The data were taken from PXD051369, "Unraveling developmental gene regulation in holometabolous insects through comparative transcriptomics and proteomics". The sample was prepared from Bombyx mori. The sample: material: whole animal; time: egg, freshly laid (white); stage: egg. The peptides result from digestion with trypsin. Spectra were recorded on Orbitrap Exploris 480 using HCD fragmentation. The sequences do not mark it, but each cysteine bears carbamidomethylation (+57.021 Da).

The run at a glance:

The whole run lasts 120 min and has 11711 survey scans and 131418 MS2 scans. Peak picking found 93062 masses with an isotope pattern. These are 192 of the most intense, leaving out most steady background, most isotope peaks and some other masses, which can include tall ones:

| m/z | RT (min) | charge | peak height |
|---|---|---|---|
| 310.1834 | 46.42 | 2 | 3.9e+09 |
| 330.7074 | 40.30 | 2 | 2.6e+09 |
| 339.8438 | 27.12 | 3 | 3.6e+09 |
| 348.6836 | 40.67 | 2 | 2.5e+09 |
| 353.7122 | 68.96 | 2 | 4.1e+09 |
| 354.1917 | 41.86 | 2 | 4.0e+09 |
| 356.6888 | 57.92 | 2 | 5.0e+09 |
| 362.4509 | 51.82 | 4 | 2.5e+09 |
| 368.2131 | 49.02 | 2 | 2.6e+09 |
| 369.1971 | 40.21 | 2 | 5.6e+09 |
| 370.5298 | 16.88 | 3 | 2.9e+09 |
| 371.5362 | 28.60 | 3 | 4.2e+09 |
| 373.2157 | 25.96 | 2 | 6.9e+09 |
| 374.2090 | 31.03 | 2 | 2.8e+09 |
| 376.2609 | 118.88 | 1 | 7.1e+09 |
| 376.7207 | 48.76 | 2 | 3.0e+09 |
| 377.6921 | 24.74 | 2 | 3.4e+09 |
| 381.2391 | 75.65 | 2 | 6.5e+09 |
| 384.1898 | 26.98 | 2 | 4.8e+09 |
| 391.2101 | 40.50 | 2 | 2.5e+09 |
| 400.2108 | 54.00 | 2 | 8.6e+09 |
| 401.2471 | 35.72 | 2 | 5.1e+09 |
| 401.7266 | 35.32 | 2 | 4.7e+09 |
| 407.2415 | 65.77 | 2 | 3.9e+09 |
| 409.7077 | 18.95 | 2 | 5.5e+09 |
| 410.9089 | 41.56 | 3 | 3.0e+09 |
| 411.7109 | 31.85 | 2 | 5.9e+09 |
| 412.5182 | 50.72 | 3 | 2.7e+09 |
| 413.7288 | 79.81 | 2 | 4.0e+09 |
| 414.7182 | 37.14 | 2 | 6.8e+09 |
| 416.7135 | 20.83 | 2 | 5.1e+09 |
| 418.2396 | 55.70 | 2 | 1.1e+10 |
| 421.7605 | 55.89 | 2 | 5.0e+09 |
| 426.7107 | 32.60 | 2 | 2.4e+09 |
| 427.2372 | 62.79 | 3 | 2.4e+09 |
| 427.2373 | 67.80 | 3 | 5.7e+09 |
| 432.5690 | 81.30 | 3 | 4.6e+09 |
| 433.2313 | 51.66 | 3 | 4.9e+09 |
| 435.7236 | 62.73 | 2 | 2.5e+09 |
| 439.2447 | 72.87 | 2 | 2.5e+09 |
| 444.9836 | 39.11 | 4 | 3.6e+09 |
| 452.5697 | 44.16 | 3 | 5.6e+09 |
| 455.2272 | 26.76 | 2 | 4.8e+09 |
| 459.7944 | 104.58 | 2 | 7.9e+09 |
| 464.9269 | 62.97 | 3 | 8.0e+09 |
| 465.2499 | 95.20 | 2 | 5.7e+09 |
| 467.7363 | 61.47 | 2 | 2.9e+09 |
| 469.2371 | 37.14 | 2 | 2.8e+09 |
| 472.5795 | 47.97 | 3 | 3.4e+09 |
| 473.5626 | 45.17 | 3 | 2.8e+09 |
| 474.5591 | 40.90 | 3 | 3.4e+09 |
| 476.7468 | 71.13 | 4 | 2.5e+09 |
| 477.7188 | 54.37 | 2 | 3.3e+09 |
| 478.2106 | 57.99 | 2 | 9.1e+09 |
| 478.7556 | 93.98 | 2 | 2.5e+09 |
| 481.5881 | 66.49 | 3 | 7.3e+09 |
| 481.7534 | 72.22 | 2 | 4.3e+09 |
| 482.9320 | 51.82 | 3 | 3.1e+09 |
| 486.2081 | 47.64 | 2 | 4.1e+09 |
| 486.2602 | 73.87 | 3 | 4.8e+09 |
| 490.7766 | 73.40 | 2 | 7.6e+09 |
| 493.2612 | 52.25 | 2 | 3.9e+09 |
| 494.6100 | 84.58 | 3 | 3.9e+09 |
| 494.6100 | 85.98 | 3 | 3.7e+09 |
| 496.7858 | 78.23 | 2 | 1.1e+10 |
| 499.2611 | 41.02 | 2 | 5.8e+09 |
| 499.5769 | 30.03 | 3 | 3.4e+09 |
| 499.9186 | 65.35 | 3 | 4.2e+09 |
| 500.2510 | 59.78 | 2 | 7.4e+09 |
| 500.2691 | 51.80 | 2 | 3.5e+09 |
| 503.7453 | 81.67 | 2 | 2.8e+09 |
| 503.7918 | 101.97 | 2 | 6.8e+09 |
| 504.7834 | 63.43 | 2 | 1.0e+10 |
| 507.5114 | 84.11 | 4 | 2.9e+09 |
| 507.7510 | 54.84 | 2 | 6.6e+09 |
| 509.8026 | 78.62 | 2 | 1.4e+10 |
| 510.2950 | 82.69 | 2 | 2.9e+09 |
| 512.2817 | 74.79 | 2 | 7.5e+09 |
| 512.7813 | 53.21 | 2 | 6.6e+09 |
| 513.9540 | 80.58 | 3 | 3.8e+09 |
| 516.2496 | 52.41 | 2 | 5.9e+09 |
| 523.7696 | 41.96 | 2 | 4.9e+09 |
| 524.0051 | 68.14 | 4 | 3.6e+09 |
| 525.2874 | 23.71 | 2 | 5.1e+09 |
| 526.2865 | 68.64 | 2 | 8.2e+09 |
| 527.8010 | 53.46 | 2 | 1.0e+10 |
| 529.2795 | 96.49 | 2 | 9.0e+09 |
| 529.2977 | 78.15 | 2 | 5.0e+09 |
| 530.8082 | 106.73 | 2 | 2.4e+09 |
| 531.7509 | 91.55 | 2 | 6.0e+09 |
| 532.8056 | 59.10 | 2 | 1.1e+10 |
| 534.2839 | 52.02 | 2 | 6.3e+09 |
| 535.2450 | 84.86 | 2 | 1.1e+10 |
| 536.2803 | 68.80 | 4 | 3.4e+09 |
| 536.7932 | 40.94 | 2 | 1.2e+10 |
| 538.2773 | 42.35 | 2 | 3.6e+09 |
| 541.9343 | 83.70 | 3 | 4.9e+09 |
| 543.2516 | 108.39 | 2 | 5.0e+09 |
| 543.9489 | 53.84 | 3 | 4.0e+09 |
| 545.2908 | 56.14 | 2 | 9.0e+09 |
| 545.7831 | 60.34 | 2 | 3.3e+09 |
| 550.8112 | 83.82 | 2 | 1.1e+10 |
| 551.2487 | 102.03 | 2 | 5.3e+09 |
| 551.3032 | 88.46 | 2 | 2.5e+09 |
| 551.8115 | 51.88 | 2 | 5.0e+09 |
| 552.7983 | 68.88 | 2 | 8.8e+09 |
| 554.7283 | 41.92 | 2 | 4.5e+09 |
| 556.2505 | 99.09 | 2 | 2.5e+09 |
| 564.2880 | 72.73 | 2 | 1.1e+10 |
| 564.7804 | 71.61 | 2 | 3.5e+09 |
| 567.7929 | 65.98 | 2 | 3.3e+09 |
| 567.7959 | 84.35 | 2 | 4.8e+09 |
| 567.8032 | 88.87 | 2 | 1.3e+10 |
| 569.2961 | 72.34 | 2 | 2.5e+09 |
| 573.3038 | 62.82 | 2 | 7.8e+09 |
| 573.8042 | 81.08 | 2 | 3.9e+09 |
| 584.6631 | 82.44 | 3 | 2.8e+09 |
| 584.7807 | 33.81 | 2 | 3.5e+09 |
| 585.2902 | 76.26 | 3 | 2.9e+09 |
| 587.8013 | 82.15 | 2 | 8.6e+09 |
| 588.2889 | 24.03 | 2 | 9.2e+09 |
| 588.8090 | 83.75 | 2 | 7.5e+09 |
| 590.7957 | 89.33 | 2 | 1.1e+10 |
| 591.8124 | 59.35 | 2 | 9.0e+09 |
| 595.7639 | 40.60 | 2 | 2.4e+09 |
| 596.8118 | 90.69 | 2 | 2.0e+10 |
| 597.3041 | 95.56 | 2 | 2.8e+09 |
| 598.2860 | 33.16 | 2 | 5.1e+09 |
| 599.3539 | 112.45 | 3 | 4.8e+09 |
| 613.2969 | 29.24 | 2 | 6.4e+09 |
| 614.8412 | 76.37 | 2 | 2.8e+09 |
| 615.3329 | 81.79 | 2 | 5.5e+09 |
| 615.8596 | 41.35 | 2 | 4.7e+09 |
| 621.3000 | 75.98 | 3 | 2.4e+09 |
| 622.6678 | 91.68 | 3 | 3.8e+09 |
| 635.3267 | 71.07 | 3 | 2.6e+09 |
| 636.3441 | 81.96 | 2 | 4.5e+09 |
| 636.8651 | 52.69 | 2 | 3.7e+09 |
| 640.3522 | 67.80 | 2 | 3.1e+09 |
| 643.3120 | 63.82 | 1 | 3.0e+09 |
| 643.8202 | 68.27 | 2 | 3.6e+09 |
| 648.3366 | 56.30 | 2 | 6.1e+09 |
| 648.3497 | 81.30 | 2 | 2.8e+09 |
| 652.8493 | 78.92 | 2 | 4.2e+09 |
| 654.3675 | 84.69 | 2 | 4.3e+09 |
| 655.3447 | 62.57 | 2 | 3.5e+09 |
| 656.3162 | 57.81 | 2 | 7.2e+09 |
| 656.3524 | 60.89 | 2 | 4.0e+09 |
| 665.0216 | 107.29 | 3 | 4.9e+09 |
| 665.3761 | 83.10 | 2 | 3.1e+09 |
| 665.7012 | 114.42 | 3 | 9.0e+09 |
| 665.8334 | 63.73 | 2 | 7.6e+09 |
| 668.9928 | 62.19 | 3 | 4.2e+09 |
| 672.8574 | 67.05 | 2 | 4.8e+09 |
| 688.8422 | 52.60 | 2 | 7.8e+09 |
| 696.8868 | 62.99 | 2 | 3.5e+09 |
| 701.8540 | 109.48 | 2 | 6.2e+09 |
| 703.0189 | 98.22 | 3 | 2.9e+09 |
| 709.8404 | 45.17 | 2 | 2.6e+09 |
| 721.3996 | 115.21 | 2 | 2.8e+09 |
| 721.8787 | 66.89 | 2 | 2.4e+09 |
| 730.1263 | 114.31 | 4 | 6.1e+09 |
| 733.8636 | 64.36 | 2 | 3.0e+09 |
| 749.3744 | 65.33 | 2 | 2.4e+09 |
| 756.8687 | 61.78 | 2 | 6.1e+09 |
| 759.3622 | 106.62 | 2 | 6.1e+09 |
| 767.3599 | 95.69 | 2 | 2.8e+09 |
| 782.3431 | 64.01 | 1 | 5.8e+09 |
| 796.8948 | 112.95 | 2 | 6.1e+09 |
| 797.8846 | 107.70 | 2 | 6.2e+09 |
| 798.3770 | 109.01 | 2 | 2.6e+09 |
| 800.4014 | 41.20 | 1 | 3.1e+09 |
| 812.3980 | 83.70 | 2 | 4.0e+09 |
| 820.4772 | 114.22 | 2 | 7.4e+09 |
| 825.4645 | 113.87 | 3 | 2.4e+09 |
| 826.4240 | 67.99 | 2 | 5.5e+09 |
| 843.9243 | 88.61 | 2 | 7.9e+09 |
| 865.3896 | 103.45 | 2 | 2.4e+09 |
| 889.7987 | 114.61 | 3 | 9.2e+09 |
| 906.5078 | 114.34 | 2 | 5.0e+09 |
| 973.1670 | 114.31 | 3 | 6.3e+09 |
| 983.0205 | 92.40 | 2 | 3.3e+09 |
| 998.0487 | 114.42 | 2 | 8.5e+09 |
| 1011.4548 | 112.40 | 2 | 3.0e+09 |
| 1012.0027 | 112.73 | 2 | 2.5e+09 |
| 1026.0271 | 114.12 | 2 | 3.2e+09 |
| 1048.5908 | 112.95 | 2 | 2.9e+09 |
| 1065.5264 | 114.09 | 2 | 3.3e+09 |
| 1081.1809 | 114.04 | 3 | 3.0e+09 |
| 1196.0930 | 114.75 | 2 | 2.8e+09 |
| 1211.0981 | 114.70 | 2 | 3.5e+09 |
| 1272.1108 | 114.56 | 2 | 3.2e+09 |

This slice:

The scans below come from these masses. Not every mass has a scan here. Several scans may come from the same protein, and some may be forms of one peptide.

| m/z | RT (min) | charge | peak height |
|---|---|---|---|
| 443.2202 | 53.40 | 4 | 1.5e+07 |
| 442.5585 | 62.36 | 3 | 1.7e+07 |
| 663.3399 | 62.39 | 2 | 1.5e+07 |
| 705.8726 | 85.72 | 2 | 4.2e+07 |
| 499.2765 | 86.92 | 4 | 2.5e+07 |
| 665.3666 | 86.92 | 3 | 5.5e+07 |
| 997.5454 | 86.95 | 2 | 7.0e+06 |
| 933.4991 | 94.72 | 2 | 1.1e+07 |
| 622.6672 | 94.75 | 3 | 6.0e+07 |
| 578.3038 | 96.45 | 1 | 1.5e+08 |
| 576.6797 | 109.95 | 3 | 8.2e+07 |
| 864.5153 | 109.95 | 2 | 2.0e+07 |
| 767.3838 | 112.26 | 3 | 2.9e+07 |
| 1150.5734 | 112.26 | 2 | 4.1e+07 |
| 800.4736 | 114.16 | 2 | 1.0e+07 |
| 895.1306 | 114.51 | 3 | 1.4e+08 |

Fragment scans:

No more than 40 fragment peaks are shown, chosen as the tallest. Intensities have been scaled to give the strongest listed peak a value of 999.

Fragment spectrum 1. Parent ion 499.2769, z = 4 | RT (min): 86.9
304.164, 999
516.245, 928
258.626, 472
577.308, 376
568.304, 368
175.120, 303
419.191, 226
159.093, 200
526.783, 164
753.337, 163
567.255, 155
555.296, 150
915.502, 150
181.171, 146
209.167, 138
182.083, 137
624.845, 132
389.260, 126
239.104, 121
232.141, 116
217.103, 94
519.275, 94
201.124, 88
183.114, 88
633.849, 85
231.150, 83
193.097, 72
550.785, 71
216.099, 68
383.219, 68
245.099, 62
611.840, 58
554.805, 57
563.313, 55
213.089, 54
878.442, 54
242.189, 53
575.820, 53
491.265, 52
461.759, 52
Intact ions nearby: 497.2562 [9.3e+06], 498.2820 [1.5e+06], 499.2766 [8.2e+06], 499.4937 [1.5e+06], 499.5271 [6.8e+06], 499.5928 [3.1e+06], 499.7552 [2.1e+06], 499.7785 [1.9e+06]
Proposed sequence: KLFPDSNLHTIIVPDER (very strong, 99%)
Fragment matches: y1 at 175.12 | internal PD at 213.09 | b2 at 242.19 | y4²⁺ at 258.63 | y2 at 304.16 | b3 at 389.26 | y3 at 419.19 | y4 at 516.25 | b9²⁺ at 526.78 | b10-H2O²⁺ at 568.30 | b10²⁺ at 577.31 | b11-H2O²⁺ at 624.85 | b11²⁺ at 633.85 | b8 at 915.50

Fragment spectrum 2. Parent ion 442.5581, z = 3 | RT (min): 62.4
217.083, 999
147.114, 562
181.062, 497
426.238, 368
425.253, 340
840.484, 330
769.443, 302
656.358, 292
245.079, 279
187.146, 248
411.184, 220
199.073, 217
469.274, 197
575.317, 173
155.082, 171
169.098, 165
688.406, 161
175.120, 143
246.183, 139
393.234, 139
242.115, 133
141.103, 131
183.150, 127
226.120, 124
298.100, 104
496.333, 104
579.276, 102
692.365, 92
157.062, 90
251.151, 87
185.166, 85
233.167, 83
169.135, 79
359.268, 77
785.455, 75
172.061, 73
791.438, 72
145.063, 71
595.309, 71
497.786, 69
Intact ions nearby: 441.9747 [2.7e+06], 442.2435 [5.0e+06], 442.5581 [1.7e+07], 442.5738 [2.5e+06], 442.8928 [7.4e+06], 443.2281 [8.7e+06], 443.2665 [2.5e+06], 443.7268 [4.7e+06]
Proposed sequence: DESGPALCHLVK (very strong, 99%)
Fragment matches: internal PA-CO at 141.10 | internal SG at 145.06 | y1 at 147.11 | internal GP at 155.08 | internal PA at 169.10 | a2 at 217.08 | internal GPA at 226.12 | internal SGP at 242.12 | b2 at 245.08 | y2 at 246.18 | internal HL at 251.15 | internal CH at 298.10 | y3 at 359.27 | internal LCH at 411.18 | y8²⁺ at 469.27 | y4 at 496.33 | y9²⁺ at 497.79 | internal PALCH at 579.28 | y5 at 656.36 | internal PALCHL at 692.37 | y6 at 769.44 | y7 at 840.48

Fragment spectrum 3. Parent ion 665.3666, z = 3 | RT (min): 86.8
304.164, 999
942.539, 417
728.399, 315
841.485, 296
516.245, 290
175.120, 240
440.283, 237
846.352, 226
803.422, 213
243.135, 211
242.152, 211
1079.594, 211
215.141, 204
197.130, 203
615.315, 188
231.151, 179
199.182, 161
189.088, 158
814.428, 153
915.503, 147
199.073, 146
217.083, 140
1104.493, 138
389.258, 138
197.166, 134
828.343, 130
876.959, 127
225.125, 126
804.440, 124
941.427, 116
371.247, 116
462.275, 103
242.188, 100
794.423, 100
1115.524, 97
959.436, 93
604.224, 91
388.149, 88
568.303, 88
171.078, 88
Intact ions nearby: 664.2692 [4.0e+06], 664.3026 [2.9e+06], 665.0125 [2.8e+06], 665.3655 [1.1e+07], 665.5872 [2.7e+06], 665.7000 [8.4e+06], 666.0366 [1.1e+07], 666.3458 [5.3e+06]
The same neutral mass as scan 1, at another charge and at about the same time. Recurring here: scan 1's b2, b3, b8, y1, y2 and y4.
Proposed sequence: KLFPDSNLHTIIVPDER (very strong, 99%)
Fragment matches: y1 at 175.12 | internal VP at 197.13 | internal TI at 215.14 | b2 at 242.19 | y2 at 304.16 | b3-H2O at 371.25 | b3 at 389.26 | y4 at 516.25 | b10-H2O²⁺ at 568.30 | y5 at 615.32 | y6 at 728.40 | y14-H2O²⁺ at 794.42 | y14²⁺ at 803.42 | y7 at 841.49 | y15²⁺ at 876.96 | b8 at 915.50 | y8 at 942.54 | y9 at 1079.59

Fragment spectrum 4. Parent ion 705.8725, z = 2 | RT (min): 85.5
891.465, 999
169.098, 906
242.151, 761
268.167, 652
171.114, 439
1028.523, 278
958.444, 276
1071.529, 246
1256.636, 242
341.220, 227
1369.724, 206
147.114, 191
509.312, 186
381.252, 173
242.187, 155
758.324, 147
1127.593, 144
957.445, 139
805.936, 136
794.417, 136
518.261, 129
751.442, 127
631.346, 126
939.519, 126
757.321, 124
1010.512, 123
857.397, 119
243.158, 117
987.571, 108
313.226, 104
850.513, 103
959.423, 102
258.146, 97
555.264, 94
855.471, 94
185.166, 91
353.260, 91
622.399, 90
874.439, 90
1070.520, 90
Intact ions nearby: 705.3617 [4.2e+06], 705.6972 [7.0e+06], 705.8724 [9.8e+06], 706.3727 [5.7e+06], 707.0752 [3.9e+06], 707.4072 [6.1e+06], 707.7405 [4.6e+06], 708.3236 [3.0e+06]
Proposed sequence: AVAVITVSDTCFK (very strong, 99%)
Fragment matches: y1 at 147.11 | b2 at 171.11 | b3 at 242.15 | a4 at 313.23 | b4 at 341.22 | y4 at 555.26 | y6 at 757.32 | b10-H2O at 939.52 | y8 at 957.45 | y9 at 1070.52

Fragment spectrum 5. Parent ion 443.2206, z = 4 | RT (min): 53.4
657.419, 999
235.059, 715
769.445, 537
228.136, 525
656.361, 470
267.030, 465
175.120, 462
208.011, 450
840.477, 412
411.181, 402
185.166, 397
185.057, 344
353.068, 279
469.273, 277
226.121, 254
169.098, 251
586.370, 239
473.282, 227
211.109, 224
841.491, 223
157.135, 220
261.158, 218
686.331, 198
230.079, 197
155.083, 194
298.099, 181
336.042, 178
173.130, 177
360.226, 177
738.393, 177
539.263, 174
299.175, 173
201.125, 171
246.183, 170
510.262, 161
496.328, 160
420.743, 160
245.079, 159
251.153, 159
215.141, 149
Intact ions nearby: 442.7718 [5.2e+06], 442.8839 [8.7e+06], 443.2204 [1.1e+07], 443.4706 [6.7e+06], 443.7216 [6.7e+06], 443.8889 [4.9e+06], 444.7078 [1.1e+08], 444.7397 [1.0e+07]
Compared with scan 2, the neutral mass is about 444.20 Da heavier. Recurring here: scan 2's y2, y4, y5, y6, y7 and y8²⁺.
Proposed sequence: DNSKDESGPALCHLVK (strong, 90%)
Fragment matches: internal GPA at 226.12 | b2 at 230.08 | y2 at 246.18 | internal LCH at 411.18 | y7²⁺ at 420.74 | y8²⁺ at 469.27 | y4 at 496.33 | y5 at 656.36 | y6 at 769.45 | y7 at 840.48

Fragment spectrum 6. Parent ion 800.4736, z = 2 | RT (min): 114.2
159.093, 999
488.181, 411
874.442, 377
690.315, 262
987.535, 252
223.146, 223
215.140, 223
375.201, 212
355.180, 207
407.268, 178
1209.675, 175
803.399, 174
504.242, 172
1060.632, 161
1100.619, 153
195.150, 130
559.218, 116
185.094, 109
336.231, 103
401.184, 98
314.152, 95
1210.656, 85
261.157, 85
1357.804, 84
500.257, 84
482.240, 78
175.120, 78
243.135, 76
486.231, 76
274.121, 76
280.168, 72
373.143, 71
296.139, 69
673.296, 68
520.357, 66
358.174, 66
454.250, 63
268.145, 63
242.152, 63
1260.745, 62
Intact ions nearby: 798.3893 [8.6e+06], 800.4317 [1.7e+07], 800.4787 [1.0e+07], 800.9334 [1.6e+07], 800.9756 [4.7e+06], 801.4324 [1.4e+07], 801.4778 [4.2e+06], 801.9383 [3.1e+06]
Proposed sequence: EIPSISVALTLESLK (weak, 60%) or LAFAHRRSATILSR as its M+1 isotope (very weak, 5%) or another sequence or form (very weak, 35%)
Another sequence also explains some of the peaks.
Fragment matches (top candidate): a2 at 215.14 | b2 at 243.14 | y10 at 1060.63 | y12 at 1260.75 | y13 at 1357.80

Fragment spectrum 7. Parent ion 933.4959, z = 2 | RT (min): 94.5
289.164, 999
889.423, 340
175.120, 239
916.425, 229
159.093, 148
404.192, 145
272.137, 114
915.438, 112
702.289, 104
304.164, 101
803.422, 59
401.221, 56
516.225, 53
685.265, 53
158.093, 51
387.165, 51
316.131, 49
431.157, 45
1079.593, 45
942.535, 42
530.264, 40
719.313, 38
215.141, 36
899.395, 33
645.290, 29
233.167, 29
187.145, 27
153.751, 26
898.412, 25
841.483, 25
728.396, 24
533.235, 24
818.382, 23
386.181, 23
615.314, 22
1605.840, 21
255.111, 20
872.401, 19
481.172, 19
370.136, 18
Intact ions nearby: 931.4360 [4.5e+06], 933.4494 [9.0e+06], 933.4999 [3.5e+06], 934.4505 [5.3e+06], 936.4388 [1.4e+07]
Against scan 3, the neutral mass is about 128.10 Da lighter. Shared peaks include that scan's y1, y2, y5, y6, y7, y8, y9 and y14²⁺.
Proposed sequence: LFPDSNLHTIIVPDER (very strong, 99%)
Fragment matches: y1-NH3 at 158.09 | y1 at 175.12 | a2 at 233.17 | y2 at 304.16 | y5 at 615.31 | y6 at 728.40 | y14²⁺ at 803.42 | y7 at 841.48 | y8 at 942.54 | y9 at 1079.59 | y14 at 1605.84

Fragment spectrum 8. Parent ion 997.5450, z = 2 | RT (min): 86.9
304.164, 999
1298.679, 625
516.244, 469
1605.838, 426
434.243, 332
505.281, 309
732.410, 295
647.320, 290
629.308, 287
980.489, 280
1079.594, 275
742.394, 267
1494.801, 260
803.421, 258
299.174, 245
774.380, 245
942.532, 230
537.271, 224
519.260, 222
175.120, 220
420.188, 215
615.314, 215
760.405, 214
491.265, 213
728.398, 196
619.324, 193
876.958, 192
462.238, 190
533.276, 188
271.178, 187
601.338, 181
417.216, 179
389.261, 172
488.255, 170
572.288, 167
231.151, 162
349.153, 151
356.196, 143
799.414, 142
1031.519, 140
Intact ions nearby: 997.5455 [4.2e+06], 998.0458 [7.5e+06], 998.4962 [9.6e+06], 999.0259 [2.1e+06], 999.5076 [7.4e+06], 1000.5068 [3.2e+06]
Same neutral mass as scan 3, in a different charge state and at about the same time. The peaks in common include scan 3's y2, y4, y5, y6, y8, y9, y14²⁺ and y15²⁺.
Proposed sequence: KLFPDSNLHTIIVPDER (very strong, 99%)
Fragment matches: y1 at 175.12 | y2 at 304.16 | b3 at 389.26 | y4 at 516.24 | b5 at 601.34 | y5 at 615.31 | y6 at 728.40 | y14²⁺ at 803.42 | y15²⁺ at 876.96 | y8 at 942.53 | y9 at 1079.59 | y14 at 1605.84
Probably mixed in: LMQEPVPGISAVPSETNAR, 2+, precursor 998.52. Ions: y7 at 774.38 | y10 at 1031.52 | y13 at 1298.68 | y15 at 1494.80

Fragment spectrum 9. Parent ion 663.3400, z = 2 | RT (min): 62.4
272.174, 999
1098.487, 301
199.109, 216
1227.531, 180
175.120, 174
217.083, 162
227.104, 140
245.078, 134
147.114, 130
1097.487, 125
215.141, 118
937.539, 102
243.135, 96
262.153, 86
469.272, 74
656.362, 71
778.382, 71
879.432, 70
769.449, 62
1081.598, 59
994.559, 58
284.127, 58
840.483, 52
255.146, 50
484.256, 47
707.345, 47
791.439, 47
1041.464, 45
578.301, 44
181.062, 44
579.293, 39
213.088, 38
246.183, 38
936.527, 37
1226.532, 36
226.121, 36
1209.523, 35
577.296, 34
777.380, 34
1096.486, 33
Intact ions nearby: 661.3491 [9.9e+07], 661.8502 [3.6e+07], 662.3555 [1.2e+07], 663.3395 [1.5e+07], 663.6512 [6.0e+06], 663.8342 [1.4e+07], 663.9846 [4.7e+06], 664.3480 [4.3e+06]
The same neutral mass as scan 2, at another charge and at about the same time. Shared peaks include scan 2's b2, y1, y2, y5, y6, y7 and y8²⁺.
Proposed sequence: DESGPALCHLVK (strong, 90%)
Fragment matches: y1 at 147.11 | a2 at 217.08 | internal GPA at 226.12 | b2 at 245.08 | y2 at 246.18 | y8²⁺ at 469.27 | y5 at 656.36 | y6 at 769.45 | y7 at 840.48 | y8 at 937.54 | y9 at 994.56 | y10 at 1081.60

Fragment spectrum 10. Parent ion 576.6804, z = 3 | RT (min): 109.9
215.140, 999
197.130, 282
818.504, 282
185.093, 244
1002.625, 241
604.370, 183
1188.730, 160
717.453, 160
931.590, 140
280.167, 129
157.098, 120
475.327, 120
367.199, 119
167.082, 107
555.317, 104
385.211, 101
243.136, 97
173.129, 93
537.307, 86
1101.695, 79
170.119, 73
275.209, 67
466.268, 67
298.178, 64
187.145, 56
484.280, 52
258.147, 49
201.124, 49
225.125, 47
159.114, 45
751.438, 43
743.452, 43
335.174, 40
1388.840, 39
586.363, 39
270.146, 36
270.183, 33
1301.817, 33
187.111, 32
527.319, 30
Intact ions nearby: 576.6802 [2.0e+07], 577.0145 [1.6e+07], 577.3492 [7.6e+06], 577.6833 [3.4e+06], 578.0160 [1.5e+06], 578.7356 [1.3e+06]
Proposed sequence: EIPSISVALTLESLKK (very strong, 99%)
Fragment matches: internal PS-CO at 157.10 | internal PS-H2O at 167.08 | internal SI-CO at 173.13 | internal PS at 185.09 | internal SI at 201.12 | a2 at 215.14 | b2-H2O at 225.13 | b2 at 243.14 | internal SVA at 258.15 | y2 at 275.21 | internal IPS-H2O at 280.17 | internal IPS at 298.18 | internal PSIS at 385.21 | y4 at 475.33 | internal PSISV at 484.28 | internal PSISVA at 555.32 | y5-H2O at 586.36 | y5 at 604.37 | y6 at 717.45 | y14²⁺ at 743.45 | y7 at 818.50 | y8 at 931.59 | y9 at 1002.63 | y10 at 1101.70 | y11 at 1188.73 | y12 at 1301.82 | y13 at 1388.84

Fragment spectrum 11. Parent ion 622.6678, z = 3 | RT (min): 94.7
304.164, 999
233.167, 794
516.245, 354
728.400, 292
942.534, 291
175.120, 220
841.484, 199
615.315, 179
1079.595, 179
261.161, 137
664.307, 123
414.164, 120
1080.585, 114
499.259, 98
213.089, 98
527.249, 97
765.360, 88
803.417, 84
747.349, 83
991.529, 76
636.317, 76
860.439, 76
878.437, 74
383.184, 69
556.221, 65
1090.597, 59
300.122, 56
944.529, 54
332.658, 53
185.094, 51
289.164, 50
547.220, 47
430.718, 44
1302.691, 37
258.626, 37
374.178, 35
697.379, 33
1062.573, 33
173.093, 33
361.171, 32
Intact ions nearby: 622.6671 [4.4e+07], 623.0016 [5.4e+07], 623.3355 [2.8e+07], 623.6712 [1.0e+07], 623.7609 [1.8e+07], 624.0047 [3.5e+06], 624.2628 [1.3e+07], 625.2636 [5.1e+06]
The same neutral mass as scan 7, in a different charge state and at about the same time. Shared peaks include scan 7's y1, y2, y5, y6, y7, y8, y9 and y14²⁺.
Proposed sequence: LFPDSNLHTIIVPDER (very strong, 99%)
Fragment matches: y1 at 175.12 | internal PD-CO at 185.09 | internal PD at 213.09 | a2 at 233.17 | y4²⁺ at 258.63 | b2 at 261.16 | internal PDS at 300.12 | y2 at 304.16 | internal PDSN at 414.16 | y4 at 516.25 | internal PDSNL at 527.25 | y5 at 615.32 | internal PDSNLH at 664.31 | y12²⁺ at 697.38 | y6 at 728.40 | y14²⁺ at 803.42 | y7 at 841.48 | y8 at 942.53 | y9-NH3 at 1062.57 | y9 at 1079.60

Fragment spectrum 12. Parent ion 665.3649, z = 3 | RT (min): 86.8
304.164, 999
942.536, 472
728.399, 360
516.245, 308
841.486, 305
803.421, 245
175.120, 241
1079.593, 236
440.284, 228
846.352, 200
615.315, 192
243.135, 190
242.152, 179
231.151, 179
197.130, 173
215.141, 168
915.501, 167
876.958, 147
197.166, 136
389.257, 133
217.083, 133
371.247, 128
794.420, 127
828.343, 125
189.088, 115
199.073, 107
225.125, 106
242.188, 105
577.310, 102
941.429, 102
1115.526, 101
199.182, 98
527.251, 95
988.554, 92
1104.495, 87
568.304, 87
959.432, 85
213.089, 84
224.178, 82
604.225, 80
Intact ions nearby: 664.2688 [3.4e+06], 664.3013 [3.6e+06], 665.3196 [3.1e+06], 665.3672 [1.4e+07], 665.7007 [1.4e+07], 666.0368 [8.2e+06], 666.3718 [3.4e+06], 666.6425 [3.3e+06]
The same neutral mass as scan 8, at another charge and at about the same time. Shared peaks include scan 8's y2, y4, y5, y6, y8, y9, y14²⁺ and y15²⁺.
Proposed sequence: KLFPDSNLHTIIVPDER (very strong, 99%)
Fragment matches: y1 at 175.12 | internal VP at 197.13 | internal PD at 213.09 | internal TI at 215.14 | b2-H2O at 224.18 | b2 at 242.19 | y2 at 304.16 | b3-H2O at 371.25 | b3 at 389.26 | y4 at 516.25 | internal PDSNL at 527.25 | b10-H2O²⁺ at 568.30 | b10²⁺ at 577.31 | y5 at 615.32 | y6 at 728.40 | y14-H2O²⁺ at 794.42 | y14²⁺ at 803.42 | y7 at 841.49 | y15²⁺ at 876.96 | b8 at 915.50 | y8 at 942.54 | y9 at 1079.59

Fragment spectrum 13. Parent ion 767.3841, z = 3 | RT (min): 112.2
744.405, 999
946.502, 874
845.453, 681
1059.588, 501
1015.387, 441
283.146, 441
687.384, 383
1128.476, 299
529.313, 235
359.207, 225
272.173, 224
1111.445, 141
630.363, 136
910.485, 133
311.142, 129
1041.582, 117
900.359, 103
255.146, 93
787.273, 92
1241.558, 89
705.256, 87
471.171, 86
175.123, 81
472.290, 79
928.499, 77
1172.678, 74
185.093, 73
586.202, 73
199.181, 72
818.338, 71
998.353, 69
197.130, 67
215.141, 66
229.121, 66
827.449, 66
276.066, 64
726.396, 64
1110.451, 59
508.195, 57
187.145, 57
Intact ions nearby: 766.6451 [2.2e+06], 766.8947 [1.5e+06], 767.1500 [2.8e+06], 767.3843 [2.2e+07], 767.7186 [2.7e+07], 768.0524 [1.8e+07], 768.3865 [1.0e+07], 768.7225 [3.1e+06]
Proposed sequence: YFCDSNLDLILTTGGTGLSPR (very strong, 99%)
Fragment matches: internal SP at 185.09 | internal LT-CO at 187.15 | internal LT-H2O at 197.13 | internal LT at 215.14 | internal LD at 229.12 | y2-NH3 at 255.15 | y2 at 272.17 | internal CD at 276.07 | a2 at 283.15 | b2 at 311.14 | y3 at 359.21 | b3 at 471.17 | y4 at 472.29 | y5 at 529.31 | b4 at 586.20 | y6 at 630.36 | y7 at 687.38 | y8-H2O at 726.40 | y8 at 744.41 | b6 at 787.27 | y9-H2O at 827.45 | y9 at 845.45 | b7 at 900.36 | y10-H2O at 928.50 | y10 at 946.50 | b8 at 1015.39 | y11-H2O at 1041.58 | y11 at 1059.59 | b9-NH3 at 1111.45 | b9 at 1128.48 | y12 at 1172.68 | b10 at 1241.56

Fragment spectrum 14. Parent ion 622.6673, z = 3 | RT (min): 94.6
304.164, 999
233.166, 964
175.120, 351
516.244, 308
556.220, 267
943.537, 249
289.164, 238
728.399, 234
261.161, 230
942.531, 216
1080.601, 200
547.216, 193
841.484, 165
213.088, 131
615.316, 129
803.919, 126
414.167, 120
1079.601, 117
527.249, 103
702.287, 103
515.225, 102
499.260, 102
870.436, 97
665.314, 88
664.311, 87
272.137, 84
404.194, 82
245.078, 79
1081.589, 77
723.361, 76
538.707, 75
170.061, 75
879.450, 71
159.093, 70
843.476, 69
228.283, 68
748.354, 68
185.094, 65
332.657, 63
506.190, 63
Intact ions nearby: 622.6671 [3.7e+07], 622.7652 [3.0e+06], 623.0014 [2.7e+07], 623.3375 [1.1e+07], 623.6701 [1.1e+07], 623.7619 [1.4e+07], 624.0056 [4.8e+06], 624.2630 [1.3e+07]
Same precursor as scan 11 and at about the same time. Recurring here: that scan's y1, y2, y4, y5, y6, y7, y8 and y9.
Proposed sequence: LFPDSNLHTIIVPDER (very strong, 99%)
Fragment matches: y1 at 175.12 | internal PD-CO at 185.09 | internal PD at 213.09 | a2 at 233.17 | internal DE at 245.08 | b2 at 261.16 | y2 at 304.16 | internal PDSN at 414.17 | y4 at 516.24 | internal PDSNL at 527.25 | y5 at 615.32 | internal PDSNLH at 664.31 | y6 at 728.40 | y7 at 841.48 | y8 at 942.53 | y8 iso1 at 943.54 | y9 at 1079.60

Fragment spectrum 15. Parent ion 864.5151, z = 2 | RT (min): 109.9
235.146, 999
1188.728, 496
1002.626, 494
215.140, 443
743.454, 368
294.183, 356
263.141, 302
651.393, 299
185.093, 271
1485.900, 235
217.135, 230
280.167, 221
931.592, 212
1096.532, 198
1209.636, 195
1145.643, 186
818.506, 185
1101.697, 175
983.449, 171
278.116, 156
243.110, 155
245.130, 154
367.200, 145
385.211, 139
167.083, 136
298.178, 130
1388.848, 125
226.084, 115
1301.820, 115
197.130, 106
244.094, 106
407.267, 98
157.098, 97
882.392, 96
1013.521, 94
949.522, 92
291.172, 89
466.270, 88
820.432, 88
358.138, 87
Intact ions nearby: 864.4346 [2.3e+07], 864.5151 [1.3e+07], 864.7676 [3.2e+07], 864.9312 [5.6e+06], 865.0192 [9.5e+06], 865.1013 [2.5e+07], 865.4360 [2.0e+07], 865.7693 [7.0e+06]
The same neutral mass as scan 10, in a different charge state and at about the same time. Shared peaks include that scan's y7, y8, y9, y10, y11, y12, y13 and y14²⁺.
Proposed sequence: EIPSISVALTLESLKK (very strong, 99%)
Fragment matches: a2 at 215.14 | internal IPS-H2O at 280.17 | internal IPS at 298.18 | internal PSIS at 385.21 | y14²⁺ at 743.45 | y7 at 818.51 | y8 at 931.59 | y9 at 1002.63 | y10 at 1101.70 | y11 at 1188.73 | y12 at 1301.82 | y13 at 1388.85 | y14 at 1485.90

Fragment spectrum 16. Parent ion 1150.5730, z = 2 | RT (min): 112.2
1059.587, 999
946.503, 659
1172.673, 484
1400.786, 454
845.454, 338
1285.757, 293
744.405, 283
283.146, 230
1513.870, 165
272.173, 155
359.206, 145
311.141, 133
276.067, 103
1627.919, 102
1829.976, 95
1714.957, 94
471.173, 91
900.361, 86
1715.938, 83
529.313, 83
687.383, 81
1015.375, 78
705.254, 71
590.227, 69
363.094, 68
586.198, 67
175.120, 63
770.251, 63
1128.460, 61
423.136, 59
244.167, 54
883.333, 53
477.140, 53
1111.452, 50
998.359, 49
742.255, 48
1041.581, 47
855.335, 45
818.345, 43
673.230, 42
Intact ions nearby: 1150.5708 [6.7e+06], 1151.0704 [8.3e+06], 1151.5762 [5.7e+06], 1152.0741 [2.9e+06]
The same neutral mass as scan 13, in a different charge state and at about the same time. Shared peaks include scan 13's y3, y5, y7, y8, y9, y10, y11 and y12.
Proposed sequence: YFCDSNLDLILTTGGTGLSPR (very strong, 99%)
Fragment matches: y1 at 175.12 | y2 at 272.17 | internal CD at 276.07 | a2 at 283.15 | b2 at 311.14 | y3 at 359.21 | internal FCD at 423.14 | b3 at 471.17 | internal CDSN at 477.14 | y5 at 529.31 | b4 at 586.20 | b5 at 673.23 | y7 at 687.38 | y8 at 744.41 | b6-NH3 at 770.25 | y9 at 845.45 | b7-NH3 at 883.33 | b7 at 900.36 | y10 at 946.50 | b8-NH3 at 998.36 | y11-H2O at 1041.58 | y11 at 1059.59 | b9-NH3 at 1111.45 | y12 at 1172.67 | y13 at 1285.76 | y14 at 1400.79 | y15 at 1513.87 | y16 at 1627.92 | y17 at 1714.96 | y18 at 1829.98

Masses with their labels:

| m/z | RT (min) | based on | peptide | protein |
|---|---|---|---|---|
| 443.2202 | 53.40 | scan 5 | DNSKDESGPALCHLVK | BmGphn |
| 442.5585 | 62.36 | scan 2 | DESGPALCHLVK | BmGphn |
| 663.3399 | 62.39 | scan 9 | DESGPALCHLVK | BmGphn |
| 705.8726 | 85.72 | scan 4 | AVAVITVSDTCFK | BmGphn |
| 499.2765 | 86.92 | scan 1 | KLFPDSNLHTIIVPDER | BmGphn |
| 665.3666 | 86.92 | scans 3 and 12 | KLFPDSNLHTIIVPDER | BmGphn |
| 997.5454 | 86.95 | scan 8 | KLFPDSNLHTIIVPDER | BmGphn |
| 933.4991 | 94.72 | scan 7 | LFPDSNLHTIIVPDER | BmGphn |
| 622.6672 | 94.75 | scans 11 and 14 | LFPDSNLHTIIVPDER | BmGphn |
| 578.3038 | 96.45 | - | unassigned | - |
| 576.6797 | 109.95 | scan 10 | EIPSISVALTLESLKK | BmGphn |
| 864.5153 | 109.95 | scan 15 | EIPSISVALTLESLKK | BmGphn |
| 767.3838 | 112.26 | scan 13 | YFCDSNLDLILTTGGTGLSPR | BmGphn |
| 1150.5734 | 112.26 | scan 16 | YFCDSNLDLILTTGGTGLSPR | BmGphn |
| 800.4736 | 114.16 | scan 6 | EIPSISVALTLESLK (uncertain) | BmGphn, if the peptide is right |
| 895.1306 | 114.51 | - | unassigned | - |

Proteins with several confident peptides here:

- Scans 1, 2, 3, 4, 5, 7, 8, 9, 10, 11, 12, 13, 14, 15 and 16: 7 peptides of Gephyrin (BmGphn, A0A2Z6BY24). These scans cover residues 4-49, 58-78 and 92-107 of its 616 residues. Scan 6 may belong here too.